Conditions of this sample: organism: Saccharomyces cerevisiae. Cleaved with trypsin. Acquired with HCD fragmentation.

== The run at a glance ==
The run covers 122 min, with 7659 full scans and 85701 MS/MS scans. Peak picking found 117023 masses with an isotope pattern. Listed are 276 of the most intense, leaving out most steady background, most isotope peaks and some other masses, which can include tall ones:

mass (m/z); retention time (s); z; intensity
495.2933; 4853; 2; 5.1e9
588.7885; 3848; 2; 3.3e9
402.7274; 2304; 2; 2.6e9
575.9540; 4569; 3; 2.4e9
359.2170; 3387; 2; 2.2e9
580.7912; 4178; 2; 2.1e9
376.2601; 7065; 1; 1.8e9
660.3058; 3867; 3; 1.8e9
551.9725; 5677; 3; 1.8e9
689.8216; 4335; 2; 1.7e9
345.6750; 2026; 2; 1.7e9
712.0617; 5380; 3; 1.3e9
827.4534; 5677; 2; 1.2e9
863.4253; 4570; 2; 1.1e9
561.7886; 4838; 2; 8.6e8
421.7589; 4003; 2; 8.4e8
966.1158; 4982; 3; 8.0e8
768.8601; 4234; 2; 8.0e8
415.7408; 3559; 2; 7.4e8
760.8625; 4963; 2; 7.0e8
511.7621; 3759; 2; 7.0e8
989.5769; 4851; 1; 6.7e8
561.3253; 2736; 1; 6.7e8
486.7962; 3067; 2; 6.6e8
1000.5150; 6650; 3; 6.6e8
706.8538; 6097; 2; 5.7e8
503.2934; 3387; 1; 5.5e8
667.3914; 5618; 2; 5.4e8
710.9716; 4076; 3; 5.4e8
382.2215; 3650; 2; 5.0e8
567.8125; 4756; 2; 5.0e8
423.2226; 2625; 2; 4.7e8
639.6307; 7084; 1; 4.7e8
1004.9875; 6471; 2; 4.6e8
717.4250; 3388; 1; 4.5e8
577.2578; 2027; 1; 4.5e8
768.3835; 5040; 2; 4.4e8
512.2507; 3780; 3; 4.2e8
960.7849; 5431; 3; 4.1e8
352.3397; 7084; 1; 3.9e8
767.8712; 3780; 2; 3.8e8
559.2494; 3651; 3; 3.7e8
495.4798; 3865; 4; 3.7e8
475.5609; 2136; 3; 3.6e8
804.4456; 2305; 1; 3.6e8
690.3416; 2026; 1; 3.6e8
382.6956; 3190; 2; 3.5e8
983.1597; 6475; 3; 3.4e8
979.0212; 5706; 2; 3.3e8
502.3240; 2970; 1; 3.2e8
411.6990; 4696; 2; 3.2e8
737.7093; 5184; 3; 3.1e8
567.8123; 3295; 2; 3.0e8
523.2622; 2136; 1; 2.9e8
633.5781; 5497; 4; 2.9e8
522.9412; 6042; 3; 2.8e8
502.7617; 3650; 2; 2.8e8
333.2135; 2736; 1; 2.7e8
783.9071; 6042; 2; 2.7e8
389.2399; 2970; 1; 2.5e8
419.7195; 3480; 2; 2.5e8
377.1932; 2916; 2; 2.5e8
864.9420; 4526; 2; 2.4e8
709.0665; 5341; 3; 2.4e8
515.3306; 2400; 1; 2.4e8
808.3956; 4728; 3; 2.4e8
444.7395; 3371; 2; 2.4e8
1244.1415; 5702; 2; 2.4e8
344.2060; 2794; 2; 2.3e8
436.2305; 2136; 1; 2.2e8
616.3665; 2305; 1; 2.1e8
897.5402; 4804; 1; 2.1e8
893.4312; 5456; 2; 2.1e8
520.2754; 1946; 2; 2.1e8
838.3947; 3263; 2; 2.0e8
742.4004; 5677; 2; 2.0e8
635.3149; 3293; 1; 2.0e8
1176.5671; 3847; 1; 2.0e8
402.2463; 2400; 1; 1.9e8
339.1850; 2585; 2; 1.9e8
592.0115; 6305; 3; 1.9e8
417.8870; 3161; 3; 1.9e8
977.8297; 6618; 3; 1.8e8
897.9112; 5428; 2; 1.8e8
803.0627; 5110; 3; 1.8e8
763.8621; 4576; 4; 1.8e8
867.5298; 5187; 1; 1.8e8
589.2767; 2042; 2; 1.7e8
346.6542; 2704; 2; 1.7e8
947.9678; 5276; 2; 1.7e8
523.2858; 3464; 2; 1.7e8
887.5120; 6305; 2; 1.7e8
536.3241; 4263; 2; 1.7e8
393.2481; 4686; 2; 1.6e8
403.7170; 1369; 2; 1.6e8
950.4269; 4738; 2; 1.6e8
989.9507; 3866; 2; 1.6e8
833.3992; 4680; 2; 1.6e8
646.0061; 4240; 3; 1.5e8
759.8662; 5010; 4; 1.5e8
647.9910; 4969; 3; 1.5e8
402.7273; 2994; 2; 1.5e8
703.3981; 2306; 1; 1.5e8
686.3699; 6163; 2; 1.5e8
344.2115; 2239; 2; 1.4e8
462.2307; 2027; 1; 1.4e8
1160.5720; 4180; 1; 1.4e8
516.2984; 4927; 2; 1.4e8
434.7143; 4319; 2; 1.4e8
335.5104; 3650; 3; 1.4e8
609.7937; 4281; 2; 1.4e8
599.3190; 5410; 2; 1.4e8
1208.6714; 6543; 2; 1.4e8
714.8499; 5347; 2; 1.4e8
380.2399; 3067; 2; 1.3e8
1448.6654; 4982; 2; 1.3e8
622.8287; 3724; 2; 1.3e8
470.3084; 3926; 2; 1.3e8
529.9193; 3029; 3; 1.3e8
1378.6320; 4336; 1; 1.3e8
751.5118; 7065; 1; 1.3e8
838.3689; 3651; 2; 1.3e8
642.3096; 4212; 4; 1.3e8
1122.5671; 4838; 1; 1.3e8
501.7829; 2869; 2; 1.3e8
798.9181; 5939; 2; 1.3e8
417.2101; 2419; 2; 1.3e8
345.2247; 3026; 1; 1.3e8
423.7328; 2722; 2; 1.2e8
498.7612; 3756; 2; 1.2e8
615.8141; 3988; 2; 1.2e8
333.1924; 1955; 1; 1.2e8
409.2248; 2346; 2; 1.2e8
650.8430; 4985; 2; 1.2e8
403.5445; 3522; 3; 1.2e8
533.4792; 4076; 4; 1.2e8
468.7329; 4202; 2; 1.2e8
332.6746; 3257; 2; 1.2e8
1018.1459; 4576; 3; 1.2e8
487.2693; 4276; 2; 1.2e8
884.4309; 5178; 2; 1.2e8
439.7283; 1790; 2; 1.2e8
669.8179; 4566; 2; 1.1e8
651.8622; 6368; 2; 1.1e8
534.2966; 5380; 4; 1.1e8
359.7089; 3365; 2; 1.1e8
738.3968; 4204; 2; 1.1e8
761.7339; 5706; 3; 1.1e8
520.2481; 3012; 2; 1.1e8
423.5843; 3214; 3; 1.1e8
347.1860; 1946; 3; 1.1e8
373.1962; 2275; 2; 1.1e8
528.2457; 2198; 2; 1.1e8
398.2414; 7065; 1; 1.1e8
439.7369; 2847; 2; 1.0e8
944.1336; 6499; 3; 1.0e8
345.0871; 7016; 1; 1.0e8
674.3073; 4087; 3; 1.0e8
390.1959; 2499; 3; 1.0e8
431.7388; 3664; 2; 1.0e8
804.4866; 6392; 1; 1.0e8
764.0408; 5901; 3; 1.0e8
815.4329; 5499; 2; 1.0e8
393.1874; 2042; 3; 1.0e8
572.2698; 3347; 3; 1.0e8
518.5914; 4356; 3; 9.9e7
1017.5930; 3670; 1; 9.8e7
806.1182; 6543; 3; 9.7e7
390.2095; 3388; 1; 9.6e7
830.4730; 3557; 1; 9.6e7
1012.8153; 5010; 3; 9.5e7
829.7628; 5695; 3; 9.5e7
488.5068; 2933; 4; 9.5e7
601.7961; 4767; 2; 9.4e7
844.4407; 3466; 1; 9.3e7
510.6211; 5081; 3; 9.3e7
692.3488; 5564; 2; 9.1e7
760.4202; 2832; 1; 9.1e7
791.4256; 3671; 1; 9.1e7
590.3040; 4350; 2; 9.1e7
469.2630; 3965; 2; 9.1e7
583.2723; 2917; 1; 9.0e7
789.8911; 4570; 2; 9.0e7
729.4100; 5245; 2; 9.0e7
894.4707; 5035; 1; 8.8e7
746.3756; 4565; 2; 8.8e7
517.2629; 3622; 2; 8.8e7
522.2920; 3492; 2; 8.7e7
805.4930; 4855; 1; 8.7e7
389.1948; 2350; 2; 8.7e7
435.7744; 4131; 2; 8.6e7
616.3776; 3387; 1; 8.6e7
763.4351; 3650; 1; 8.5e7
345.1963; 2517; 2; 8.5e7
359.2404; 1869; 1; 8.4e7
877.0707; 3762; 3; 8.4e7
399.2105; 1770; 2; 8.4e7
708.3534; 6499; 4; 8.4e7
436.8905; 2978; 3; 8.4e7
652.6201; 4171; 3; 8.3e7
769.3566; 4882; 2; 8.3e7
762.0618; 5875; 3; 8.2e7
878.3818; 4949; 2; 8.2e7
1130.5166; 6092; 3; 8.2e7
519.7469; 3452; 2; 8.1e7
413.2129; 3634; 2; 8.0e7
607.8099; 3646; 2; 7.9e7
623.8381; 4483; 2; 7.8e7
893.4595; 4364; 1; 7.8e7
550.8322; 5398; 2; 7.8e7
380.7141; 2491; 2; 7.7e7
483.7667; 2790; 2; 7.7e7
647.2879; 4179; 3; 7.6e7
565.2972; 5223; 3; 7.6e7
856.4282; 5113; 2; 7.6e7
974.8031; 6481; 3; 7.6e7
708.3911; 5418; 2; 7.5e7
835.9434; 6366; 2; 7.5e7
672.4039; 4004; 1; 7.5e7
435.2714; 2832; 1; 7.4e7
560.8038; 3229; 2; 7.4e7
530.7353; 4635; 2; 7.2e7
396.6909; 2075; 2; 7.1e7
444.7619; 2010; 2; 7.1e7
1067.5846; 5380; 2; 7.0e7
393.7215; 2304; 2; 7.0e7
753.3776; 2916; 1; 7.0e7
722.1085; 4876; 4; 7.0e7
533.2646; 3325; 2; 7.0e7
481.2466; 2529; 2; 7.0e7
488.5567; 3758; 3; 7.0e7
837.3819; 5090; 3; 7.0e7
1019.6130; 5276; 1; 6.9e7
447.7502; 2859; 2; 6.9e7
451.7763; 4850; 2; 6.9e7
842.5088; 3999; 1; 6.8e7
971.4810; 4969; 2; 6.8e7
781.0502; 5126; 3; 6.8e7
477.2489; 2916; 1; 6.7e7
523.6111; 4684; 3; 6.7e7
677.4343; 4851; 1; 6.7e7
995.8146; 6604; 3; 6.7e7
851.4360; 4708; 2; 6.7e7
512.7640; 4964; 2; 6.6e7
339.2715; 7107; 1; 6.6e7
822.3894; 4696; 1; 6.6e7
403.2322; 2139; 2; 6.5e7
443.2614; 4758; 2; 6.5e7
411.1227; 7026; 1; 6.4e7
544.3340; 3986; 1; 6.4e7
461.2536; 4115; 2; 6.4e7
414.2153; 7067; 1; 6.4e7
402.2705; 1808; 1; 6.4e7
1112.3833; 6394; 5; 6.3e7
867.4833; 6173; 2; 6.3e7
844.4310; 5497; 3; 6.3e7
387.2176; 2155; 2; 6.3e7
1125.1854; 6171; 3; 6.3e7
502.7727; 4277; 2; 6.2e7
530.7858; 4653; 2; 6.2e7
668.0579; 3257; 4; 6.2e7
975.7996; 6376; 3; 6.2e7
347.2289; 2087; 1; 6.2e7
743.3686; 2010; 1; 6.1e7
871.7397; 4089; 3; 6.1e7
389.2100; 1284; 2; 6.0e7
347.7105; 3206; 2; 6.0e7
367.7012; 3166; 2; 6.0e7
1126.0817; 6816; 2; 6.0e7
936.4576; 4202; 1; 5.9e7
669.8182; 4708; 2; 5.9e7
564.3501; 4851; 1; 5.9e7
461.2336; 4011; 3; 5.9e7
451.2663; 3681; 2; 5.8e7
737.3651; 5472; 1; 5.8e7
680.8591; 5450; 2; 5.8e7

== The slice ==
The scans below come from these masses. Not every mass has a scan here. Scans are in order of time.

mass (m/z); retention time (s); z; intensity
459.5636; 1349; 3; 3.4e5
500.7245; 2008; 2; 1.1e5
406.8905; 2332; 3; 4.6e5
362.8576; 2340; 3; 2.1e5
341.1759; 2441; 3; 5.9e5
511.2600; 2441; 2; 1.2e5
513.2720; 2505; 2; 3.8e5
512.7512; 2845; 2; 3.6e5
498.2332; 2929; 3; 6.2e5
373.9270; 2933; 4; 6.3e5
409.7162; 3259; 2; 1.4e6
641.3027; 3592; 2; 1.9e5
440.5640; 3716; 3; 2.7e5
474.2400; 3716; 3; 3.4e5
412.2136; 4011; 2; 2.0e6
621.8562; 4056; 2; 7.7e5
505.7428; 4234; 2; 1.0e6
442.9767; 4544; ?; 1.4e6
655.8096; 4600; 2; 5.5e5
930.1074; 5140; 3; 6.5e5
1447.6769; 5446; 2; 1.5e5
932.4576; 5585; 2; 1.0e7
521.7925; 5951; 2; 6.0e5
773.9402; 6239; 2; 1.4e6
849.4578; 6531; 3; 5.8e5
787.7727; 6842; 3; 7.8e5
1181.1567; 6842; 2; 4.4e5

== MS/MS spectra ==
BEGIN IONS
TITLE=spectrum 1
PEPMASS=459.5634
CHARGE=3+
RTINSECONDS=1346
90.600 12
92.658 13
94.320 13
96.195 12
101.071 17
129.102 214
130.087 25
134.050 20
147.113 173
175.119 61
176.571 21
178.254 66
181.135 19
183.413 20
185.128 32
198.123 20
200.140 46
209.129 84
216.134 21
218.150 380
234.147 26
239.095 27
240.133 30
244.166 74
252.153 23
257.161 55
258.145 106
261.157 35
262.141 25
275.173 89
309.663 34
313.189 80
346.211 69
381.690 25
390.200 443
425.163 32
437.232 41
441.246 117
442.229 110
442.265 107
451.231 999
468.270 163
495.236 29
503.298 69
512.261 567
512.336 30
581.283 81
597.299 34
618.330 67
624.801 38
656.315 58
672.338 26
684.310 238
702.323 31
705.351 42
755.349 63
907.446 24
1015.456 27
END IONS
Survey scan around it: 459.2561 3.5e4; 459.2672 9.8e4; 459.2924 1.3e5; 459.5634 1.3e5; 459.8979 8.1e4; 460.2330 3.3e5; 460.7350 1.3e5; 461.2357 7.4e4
Interpreted peaks:
y1-H2O: 129.10
y1-NH3: 130.09
y1: 147.11
b2-H2O: 198.12
b2: 216.13
y5++: 252.15
y6++: 309.66
b3: 313.19
y8++: 381.69
y5: 503.30
y13++: 581.28
b7-H2O: 597.30
y6: 618.33
y14++: 624.80
b8: 672.34
y7: 705.35
Interpretation: KSPSAGSGSN(+0.98)GGNKK
ID confidence: 0.90

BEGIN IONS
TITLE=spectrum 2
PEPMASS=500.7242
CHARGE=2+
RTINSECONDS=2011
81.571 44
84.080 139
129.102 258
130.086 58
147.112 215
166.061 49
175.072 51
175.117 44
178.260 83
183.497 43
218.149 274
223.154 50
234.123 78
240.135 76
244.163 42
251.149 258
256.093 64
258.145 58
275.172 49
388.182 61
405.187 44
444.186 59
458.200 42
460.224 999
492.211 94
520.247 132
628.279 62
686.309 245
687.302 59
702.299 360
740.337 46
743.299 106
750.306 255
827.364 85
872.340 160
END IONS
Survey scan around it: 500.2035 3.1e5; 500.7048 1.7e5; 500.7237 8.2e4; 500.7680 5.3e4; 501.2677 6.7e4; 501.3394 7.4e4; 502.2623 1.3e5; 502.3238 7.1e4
Interpreted peaks:
imm K-NH3: 84.08
y1-H2O: 129.10
y1-NH3: 130.09
y1: 147.11
b2-H2O: 240.14
b2: 258.15
precursor-NH3++: 492.21
y5: 628.28
y6: 743.30
y7: 872.34
Interpretation: KEDYGSC[+71.0371]K
ID confidence: 0.90

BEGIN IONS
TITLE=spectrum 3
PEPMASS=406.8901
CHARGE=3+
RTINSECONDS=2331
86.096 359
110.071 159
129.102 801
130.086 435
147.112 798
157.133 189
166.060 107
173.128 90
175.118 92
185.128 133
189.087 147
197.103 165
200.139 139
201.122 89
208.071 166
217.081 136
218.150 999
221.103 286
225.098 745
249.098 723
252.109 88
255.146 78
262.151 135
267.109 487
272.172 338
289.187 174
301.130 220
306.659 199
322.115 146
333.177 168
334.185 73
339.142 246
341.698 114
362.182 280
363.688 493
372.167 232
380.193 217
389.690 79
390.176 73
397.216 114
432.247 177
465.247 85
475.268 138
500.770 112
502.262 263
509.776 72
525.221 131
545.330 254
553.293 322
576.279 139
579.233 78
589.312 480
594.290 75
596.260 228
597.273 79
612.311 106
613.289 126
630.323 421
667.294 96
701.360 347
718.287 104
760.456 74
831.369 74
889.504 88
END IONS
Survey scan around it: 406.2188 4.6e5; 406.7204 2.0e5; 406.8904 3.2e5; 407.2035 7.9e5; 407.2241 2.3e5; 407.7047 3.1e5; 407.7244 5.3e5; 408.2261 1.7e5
Interpreted peaks:
imm L/I: 86.10
y1-H2O: 129.10
y1-NH3: 130.09
y1: 147.11
a2: 173.13
b2: 201.12
y8-H2O++: 500.77
y8++: 509.78
y9++: 553.29
y6: 760.46
b7: 831.37
y7: 889.50
Interpretation: LSEEDKEIKK
ID confidence: 0.99

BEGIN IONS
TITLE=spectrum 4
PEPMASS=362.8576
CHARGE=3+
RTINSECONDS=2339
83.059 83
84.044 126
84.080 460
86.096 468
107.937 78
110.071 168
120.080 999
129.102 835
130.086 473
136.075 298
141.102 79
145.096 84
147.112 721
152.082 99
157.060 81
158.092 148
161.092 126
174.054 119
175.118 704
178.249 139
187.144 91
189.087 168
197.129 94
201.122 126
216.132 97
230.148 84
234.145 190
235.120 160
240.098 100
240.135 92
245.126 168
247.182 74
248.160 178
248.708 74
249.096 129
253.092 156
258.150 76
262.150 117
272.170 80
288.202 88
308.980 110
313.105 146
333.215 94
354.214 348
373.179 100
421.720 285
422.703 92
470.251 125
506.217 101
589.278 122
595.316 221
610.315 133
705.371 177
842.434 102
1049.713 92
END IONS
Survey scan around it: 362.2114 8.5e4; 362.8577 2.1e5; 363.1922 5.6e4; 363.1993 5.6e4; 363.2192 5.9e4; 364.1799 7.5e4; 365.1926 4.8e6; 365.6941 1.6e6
Interpreted peaks:
imm E-H2O: 84.04
imm K-NH3: 84.08
imm H: 110.07
imm F: 120.08
y1-H2O: 129.10
y1-NH3: 130.09
y1: 147.11
y2-H2O: 216.13
y2: 234.15
b2: 245.13
y3: 333.22
y7++: 421.72
y8++: 470.25
y6: 705.37
y7: 842.43
Interpretation: FPHDKEVSK
ID confidence: 0.99

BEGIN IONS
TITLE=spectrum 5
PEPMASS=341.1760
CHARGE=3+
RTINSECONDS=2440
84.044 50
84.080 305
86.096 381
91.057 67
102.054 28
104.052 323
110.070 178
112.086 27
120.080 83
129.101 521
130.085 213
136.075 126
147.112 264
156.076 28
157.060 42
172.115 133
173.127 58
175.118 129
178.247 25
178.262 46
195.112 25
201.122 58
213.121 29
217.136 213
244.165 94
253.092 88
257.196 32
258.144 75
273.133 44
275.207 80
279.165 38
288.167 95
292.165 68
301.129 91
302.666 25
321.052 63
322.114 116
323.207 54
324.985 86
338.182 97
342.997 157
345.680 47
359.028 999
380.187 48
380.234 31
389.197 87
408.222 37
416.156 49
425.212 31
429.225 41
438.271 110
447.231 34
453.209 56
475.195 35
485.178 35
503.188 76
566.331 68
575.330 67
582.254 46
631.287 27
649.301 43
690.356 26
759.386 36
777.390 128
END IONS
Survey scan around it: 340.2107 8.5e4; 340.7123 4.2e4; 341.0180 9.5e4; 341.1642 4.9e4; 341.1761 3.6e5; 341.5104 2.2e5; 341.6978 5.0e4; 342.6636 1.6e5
Interpreted peaks:
imm K-NH3: 84.08
imm L/I: 86.10
imm M: 104.05
imm H: 110.07
y1-H2O: 129.10
y1-NH3: 130.09
imm Y: 136.08
y1: 147.11
a2: 217.14
y2-H2O: 257.20
y2: 275.21
y4++: 288.17
y5++: 345.68
y6-H2O++: 380.19
y6++: 389.20
internal DHY: 416.16
internal HYK: 429.23
y3: 438.27
internal LSDH: 453.21
internal SDHY: 503.19
y4: 575.33
y5: 690.36
y6-H2O: 759.39
y6: 777.39
Interpretation: MLSDHYKK
ID confidence: 0.99

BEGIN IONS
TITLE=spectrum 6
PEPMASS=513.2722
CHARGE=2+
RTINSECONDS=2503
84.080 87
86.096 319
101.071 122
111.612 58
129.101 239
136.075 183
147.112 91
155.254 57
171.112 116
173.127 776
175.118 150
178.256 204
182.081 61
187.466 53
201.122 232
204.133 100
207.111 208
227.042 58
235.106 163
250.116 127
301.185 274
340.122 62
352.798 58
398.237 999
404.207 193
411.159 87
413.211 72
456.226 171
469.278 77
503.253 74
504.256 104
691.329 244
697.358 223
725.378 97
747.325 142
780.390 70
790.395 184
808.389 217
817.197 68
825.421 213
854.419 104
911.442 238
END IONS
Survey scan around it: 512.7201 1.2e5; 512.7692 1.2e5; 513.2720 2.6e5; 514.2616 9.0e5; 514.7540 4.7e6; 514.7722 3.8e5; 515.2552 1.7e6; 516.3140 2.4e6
Interpreted peaks:
imm K-NH3: 84.08
imm L/I: 86.10
imm Q: 101.07
y1-H2O: 129.10
y1: 147.11
a2: 173.13
b2: 201.12
y2: 204.13
y3: 301.19
y4: 398.24
y8++: 413.21
y5: 469.28
y7: 697.36
y8-NH3: 808.39
y8: 825.42
Interpretation: SLQNNAPPGK
ID confidence: 0.99

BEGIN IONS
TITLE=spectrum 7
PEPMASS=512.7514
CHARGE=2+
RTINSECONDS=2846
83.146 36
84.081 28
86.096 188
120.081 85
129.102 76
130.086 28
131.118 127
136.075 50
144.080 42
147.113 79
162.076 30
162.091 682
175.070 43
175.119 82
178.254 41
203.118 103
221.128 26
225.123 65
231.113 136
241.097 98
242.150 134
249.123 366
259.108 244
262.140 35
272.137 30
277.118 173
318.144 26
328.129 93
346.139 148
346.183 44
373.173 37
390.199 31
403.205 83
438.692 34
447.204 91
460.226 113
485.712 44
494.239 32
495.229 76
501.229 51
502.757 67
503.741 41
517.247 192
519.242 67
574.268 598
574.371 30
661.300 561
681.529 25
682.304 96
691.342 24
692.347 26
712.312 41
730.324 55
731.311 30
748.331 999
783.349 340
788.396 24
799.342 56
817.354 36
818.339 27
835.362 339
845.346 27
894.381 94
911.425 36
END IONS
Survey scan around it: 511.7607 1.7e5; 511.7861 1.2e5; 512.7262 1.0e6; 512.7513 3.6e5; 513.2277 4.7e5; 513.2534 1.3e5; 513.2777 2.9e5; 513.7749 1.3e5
Interpreted peaks:
imm K-NH3: 84.08
imm L/I: 86.10
y1-H2O: 129.10
y1-NH3: 130.09
imm Y: 136.08
y1: 147.11
b2-NH3: 225.12
b2: 242.15
y2: 262.14
y3-NH3: 373.17
y3: 390.20
y7-H2O++: 447.20
y4-H2O: 501.23
precursor-H2O++: 503.74
y4: 519.24
y5: 682.30
y6: 783.35
y7-NH3: 894.38
Interpretation: LQTYEQDK
ID confidence: 0.99

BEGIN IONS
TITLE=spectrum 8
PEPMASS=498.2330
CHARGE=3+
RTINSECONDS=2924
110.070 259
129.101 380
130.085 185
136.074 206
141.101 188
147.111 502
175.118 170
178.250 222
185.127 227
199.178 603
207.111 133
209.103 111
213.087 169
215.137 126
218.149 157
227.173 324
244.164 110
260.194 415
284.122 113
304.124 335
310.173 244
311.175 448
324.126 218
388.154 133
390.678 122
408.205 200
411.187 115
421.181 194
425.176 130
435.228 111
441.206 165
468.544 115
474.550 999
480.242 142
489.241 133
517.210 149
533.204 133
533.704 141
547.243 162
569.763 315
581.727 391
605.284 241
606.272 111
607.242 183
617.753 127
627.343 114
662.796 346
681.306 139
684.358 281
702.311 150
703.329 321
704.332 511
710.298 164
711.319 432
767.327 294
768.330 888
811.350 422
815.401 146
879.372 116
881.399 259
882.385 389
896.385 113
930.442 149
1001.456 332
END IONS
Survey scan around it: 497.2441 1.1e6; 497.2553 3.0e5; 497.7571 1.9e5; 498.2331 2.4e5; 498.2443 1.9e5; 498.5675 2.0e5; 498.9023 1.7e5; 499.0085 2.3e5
Interpreted peaks:
imm H: 110.07
y1-H2O: 129.10
y1-NH3: 130.09
a2: 141.10
y1: 147.11
y2: 260.19
b3: 284.12
internal DAH: 324.13
y7++: 408.21
internal PDAH: 421.18
internal GTHE: 425.18
y13+++: 474.55
y10++: 569.76
y11++: 605.28
internal PDAHAD: 607.24
y5: 627.34
y12++: 662.80
y6: 684.36
y13-H2O++: 702.31
y13++: 711.32
y7: 815.40
y8: 930.44
y9: 1001.46
Interpretation: APDAHADMGTHEIK
ID confidence: 0.99

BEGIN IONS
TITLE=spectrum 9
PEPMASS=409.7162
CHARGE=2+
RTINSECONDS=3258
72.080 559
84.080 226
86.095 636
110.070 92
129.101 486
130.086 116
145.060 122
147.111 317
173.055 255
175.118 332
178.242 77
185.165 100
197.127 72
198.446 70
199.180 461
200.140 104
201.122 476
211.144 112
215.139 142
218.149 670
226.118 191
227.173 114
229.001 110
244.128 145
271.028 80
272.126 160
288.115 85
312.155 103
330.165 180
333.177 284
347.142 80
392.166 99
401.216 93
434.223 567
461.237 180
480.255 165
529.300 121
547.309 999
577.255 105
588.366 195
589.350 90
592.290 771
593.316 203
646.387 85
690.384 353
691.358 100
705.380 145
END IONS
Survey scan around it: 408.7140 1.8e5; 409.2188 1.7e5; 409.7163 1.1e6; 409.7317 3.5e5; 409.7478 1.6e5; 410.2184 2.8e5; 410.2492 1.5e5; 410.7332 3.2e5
Interpreted peaks:
imm V: 72.08
imm K-NH3: 84.08
imm L/I: 86.10
y1-H2O: 129.10
y1-NH3: 130.09
a2: 145.06
y1: 147.11
b2: 173.06
internal LT-H2O: 197.13
y2-H2O: 200.14
y2-NH3: 201.12
internal LT: 215.14
y2: 218.15
a3: 244.13
b3: 272.13
internal LTD-H2O: 312.16
internal LTD: 330.17
y3: 333.18
y4: 434.22
y5-H2O: 529.30
y5: 547.31
y6: 646.39
Interpretation: DGVLTDAK
ID confidence: 0.99

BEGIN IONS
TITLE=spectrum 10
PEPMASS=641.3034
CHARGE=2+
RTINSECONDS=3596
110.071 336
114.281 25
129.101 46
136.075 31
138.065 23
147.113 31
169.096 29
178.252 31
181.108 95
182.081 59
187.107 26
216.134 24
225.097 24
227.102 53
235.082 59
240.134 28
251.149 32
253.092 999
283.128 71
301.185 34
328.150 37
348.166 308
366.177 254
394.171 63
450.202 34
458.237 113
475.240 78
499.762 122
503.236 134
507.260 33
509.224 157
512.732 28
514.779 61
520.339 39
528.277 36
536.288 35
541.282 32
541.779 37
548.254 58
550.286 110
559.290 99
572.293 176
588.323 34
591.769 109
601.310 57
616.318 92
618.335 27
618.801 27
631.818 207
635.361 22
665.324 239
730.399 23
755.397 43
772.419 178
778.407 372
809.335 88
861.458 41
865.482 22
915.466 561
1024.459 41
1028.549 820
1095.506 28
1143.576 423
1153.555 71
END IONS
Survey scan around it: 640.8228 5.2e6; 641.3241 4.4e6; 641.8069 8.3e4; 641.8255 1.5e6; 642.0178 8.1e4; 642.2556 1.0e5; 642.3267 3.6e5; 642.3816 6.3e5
Interpreted peaks:
y1-H2O: 129.10
y1: 147.11
b2-H2O: 169.10
b2: 187.11
b3-H2O: 240.13
y3: 450.20
y8++: 512.73
y9++: 548.25
y10++: 591.77
y6: 809.34
y8: 1024.46
y9: 1095.51
Interpretation: VSASKTEEC[+71.0371]EK
ID confidence: 0.80

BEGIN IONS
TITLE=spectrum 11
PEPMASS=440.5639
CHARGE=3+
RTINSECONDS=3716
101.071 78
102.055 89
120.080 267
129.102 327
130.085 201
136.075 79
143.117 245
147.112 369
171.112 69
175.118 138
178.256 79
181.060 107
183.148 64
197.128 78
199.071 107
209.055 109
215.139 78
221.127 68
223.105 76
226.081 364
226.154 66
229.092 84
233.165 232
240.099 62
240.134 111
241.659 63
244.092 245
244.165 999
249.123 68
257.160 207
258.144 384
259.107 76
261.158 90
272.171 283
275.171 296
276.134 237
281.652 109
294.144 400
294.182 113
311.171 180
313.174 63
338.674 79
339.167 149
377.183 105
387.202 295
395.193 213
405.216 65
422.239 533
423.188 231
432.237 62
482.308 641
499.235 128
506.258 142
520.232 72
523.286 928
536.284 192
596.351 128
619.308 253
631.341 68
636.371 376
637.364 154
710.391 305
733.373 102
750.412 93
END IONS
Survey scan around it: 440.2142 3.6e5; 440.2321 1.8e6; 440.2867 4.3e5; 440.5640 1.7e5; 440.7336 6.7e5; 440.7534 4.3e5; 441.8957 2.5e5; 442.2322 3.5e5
Interpreted peaks:
imm F: 120.08
y1-H2O: 129.10
y1-NH3: 130.09
y1: 147.11
y5++: 240.13
y2: 294.18
y4-NH3: 405.22
y4: 422.24
b4: 499.24
y6: 536.28
Interpretation: M(+15.99)THIIATGGGAFK
ID confidence: 0.98

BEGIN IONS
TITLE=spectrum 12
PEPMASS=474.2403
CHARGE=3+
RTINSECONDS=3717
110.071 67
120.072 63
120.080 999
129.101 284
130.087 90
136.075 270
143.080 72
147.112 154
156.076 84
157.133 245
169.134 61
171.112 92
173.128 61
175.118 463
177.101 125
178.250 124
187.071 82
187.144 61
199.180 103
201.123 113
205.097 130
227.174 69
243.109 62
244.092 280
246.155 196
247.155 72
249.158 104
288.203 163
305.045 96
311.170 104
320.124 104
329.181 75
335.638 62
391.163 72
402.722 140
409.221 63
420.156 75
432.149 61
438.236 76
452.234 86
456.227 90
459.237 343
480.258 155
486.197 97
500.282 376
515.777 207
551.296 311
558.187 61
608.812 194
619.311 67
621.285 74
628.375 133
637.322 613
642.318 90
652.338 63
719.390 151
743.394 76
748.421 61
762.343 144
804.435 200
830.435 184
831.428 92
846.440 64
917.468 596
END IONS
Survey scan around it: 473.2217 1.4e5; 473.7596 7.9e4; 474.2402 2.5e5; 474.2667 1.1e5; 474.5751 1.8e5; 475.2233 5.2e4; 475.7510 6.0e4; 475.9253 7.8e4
Interpreted peaks:
imm F: 120.08
internal IS-CO: 173.13
y1: 175.12
a2: 177.10
internal DA: 187.07
internal IS: 201.12
b2: 205.10
internal GDA: 244.09
b3: 320.12
b4: 391.16
y8++: 459.24
y4: 500.28
y9++: 515.78
y10++: 551.30
y11++: 608.81
y5: 628.38
y12++: 637.32
y7: 830.44
y8: 917.47
Interpretation: FGDAISSDKPIDR
ID confidence: 0.99

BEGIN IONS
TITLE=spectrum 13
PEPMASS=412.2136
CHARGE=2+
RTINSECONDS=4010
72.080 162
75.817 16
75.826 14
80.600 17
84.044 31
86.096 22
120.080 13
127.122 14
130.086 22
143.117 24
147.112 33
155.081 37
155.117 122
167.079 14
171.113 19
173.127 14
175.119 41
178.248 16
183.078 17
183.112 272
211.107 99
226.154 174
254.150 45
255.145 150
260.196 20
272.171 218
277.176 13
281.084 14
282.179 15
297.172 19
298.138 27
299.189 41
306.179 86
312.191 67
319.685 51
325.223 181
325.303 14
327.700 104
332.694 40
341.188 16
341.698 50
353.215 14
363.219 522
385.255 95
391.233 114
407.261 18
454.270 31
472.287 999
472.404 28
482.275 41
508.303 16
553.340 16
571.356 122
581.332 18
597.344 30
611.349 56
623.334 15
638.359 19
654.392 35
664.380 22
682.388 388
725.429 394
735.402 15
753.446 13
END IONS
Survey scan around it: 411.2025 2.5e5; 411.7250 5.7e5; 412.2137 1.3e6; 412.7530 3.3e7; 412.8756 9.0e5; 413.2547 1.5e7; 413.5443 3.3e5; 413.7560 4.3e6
Interpreted peaks:
imm E-H2O: 84.04
imm L/I: 86.10
imm F: 120.08
y1-NH3: 130.09
y1: 147.11
b2-H2O: 183.08
y2: 260.20
y3: 407.26
y4: 508.30
y5: 623.33
Interpretation: EADTFLK
ID confidence: 0.90

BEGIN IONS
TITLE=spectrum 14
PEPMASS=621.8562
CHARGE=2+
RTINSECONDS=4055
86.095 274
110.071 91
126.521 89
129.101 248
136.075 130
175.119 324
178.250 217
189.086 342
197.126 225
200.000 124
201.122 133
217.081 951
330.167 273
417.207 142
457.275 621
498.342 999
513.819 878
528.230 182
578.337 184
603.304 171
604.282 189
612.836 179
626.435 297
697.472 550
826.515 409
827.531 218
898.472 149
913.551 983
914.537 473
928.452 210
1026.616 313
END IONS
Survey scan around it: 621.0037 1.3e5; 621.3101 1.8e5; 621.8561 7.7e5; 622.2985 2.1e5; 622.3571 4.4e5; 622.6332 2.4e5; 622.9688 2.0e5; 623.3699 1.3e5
Interpreted peaks:
imm L/I: 86.10
y1: 175.12
a2: 189.09
internal LS: 201.12
b2: 217.08
b3: 330.17
y8++: 457.28
y4: 498.34
y9++: 513.82
b5-H2O: 528.23
y10++: 578.34
y5: 626.44
y6: 697.47
y7: 826.52
y8: 913.55
y9: 1026.62
Interpretation: SELSEAKPLIR
ID confidence: 0.99

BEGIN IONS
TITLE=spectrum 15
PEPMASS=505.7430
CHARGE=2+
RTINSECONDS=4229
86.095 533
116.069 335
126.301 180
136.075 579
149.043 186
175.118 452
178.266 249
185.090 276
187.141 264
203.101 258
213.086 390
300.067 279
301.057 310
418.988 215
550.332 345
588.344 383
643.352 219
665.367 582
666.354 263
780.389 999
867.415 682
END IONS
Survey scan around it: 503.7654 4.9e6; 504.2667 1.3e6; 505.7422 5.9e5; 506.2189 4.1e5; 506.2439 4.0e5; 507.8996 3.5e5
Interpreted peaks:
imm L/I: 86.10
y1: 116.07
b2: 185.09
y2-H2O: 213.09
b7: 665.37
b8: 780.39
Interpretation: SPALPQADDP
ID confidence: 0.65

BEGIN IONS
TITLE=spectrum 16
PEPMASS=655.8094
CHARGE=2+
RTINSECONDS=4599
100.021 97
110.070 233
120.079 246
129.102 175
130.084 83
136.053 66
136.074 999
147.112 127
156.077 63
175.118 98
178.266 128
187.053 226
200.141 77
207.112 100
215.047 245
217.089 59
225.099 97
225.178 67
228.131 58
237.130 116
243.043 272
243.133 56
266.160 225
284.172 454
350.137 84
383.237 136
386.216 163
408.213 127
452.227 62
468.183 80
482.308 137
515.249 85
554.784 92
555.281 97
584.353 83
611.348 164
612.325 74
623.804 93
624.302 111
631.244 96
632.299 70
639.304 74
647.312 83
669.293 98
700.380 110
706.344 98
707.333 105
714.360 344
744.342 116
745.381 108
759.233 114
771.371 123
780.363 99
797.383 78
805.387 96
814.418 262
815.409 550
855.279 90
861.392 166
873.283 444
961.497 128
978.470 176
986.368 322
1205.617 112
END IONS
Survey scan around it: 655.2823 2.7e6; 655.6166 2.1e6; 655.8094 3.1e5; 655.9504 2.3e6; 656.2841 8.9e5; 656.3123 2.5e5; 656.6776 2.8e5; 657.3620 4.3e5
Interpreted peaks:
imm F: 120.08
y1: 175.12
b3: 350.14
y3: 386.22
y4: 515.25
y9++: 554.78
y9++ 13C: 555.28
y6: 700.38
y7-NH3: 797.38
y7: 814.42
y8: 961.50
Interpretation: SDFFNGKEPNR
ID confidence: 0.90

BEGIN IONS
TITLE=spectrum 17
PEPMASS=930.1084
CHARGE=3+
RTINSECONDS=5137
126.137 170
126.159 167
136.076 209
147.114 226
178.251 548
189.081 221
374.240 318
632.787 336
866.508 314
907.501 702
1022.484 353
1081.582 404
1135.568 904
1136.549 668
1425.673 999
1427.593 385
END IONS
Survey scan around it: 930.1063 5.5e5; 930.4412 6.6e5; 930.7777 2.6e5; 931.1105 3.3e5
Interpreted peaks:
imm Y: 136.08
y1: 147.11
y4: 374.24
b11++: 632.79
b9: 1022.48
y10: 1081.58
y14: 1425.67
Interpretation: SEPHITELDNQVGDGDC[+71.0371]GYTLVAGVK
ID confidence: 0.60

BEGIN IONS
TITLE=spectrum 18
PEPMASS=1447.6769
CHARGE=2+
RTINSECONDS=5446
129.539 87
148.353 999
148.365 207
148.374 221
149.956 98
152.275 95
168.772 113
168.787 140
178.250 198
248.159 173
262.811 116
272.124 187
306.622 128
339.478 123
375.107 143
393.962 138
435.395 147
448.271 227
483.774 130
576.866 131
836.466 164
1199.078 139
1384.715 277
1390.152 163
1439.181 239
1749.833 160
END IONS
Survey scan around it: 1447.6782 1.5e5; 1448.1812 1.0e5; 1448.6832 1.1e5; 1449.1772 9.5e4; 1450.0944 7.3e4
Interpreted peaks: -
Interpretation: no peptide assigned

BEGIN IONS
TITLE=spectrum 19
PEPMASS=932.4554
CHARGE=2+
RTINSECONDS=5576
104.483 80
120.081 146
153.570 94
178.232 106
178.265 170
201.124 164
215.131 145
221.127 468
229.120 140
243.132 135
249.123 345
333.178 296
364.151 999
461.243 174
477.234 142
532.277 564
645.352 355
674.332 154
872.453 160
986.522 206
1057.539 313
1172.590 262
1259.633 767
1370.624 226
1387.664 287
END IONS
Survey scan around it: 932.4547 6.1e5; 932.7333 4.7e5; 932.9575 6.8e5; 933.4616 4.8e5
Interpreted peaks:
imm F: 120.08
internal DL-CO: 201.12
a2: 221.13
internal DL: 229.12
b2: 249.12
y3: 333.18
b3: 364.15
y4: 461.24
b4: 477.23
y5: 532.28
y6: 645.35
y9: 986.52
y11: 1172.59
y12: 1259.63
y13: 1387.66
Interpretation: TFDLQSDANNILAQGEK
ID confidence: 0.99

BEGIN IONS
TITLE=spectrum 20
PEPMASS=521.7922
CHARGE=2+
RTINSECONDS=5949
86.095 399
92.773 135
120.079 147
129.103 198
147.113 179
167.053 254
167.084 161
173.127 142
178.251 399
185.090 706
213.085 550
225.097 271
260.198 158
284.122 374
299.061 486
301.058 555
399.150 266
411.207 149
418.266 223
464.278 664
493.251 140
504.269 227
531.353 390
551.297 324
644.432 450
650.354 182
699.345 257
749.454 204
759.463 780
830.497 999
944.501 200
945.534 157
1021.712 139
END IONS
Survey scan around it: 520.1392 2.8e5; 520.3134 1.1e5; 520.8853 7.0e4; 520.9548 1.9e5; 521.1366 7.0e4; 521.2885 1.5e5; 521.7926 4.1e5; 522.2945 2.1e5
Interpreted peaks:
imm L/I: 86.10
y1-H2O: 129.10
y1: 147.11
a2: 185.09
b2: 213.09
y2: 260.20
b3: 284.12
b4: 399.15
y4: 418.27
y9++: 464.28
y5: 531.35
y6: 644.43
y7: 759.46
y8: 830.50
Interpretation: DPADLLASLK
ID confidence: 0.99

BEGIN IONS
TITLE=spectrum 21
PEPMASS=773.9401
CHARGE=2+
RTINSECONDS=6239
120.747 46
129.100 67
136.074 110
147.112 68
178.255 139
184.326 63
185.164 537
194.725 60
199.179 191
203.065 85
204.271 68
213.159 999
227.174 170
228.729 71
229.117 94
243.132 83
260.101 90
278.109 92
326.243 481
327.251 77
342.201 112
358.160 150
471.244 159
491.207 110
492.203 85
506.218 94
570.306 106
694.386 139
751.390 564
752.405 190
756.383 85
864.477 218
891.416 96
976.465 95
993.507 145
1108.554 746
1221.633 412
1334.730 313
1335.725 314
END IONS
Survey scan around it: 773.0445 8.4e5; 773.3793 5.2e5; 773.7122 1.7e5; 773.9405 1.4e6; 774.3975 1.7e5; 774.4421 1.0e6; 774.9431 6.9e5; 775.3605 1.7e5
Interpreted peaks:
imm Y: 136.07
y1: 147.11
a2: 185.16
internal IL-CO: 199.18
b2: 213.16
internal IL: 227.17
internal ID: 229.12
internal EI: 243.13
b3: 326.24
internal LID: 342.20
internal IDE: 358.16
internal LIDE: 471.24
y6: 694.39
y7: 751.39
y8: 864.48
y9: 993.51
y10: 1108.55
y11: 1221.63
y12: 1334.73
y12 13C: 1335.73
Interpretation: VILIDEIGGYDVIK
ID confidence: 0.99

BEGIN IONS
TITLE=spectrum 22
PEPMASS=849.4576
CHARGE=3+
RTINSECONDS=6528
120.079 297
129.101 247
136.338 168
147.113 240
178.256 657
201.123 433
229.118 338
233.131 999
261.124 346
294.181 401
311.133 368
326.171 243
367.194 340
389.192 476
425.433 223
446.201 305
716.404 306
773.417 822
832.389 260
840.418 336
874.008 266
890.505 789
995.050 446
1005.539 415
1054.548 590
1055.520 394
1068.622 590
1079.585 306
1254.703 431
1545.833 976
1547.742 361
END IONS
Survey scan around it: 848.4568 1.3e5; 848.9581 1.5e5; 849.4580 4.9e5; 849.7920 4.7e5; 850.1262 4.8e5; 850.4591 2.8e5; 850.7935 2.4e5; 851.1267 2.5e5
Interpreted peaks:
imm F: 120.08
y1-H2O: 129.10
y1: 147.11
internal TV: 201.12
internal DL: 229.12
a2: 233.13
b2: 261.12
y2: 294.18
internal DPI: 326.17
b3: 389.19
b4: 446.20
y13++: 773.42
y7: 890.51
y8: 1005.54
y19++: 1079.59
y13: 1545.83
Interpretation: M(+15.99)LQGILETVPSDLKDPISLWFK
ID confidence: 0.90

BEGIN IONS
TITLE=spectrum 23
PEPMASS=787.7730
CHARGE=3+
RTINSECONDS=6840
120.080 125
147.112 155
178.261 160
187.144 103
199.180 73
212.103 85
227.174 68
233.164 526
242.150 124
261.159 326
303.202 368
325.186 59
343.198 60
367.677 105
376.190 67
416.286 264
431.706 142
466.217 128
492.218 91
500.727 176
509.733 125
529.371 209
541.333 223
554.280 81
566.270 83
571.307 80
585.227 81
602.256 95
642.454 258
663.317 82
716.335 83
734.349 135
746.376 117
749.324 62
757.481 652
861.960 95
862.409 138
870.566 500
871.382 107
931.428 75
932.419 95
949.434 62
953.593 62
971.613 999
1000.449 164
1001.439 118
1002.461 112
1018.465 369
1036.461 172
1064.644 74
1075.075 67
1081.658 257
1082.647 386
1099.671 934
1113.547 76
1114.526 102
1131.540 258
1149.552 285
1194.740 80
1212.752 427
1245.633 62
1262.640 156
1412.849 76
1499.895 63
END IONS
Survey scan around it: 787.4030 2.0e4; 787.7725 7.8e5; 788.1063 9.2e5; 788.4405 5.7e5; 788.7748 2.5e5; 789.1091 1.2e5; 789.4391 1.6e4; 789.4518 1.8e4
Interpreted peaks:
imm F: 120.08
y1: 147.11
internal LI-CO: 199.18
internal LI: 227.17
a2: 233.16
internal IQ: 242.15
b2: 261.16
y3: 303.20
internal IQT-H2O: 325.19
internal IQT: 343.20
y4: 416.29
y5: 529.37
y10-H2O++: 541.33
y6: 642.45
b7: 663.32
b8-H2O: 716.34
b8: 734.35
y7: 757.48
b9: 862.41
y8: 870.57
b10-H2O: 931.43
b10-NH3: 932.42
b10: 949.43
y9-H2O: 953.59
y9: 971.61
b11-H2O: 1018.47
b11: 1036.46
y10-H2O: 1081.66
y10-NH3: 1082.65
y10: 1099.67
b12-H2O: 1131.54
b12: 1149.55
y11-H2O: 1194.74
y11: 1212.75
b13: 1262.64
y14: 1499.90
Interpretation: IFSGGSNAQSSLIQTLDILLGVK
ID confidence: 0.99

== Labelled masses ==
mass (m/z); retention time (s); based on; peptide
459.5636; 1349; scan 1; KSPSAGSGSN(+0.98)GGNKK
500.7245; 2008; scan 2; KEDYGSC[+71.0371]K
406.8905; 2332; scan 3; LSEEDKEIKK
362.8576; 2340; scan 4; FPHDKEVSK
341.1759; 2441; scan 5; MLSDHYKK
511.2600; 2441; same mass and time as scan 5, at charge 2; MLSDHYKK
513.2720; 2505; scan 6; SLQNNAPPGK
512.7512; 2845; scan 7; LQTYEQDK
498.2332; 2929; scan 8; APDAHADMGTHEIK
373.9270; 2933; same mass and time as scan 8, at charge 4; APDAHADMGTHEIK
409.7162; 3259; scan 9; DGVLTDAK
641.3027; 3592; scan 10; VSASKTEEC[+71.0371]EK (uncertain)
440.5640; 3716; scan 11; M(+15.99)THIIATGGGAFK
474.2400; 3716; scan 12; FGDAISSDKPIDR
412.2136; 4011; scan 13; EADTFLK
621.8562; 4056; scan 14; SELSEAKPLIR
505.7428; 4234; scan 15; SPALPQADDP (uncertain)
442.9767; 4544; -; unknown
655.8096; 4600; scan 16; SDFFNGKEPNR
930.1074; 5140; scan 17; SEPHITELDNQVGDGDC[+71.0371]GYTLVAGVK (uncertain)
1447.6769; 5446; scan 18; unknown
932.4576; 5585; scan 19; TFDLQSDANNILAQGEK
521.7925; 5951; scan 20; DPADLLASLK
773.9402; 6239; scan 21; VILIDEIGGYDVIK
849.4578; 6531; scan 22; M(+15.99)LQGILETVPSDLKDPISLWFK
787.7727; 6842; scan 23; IFSGGSNAQSSLIQTLDILLGVK
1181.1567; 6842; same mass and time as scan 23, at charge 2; IFSGGSNAQSSLIQTLDILLGVK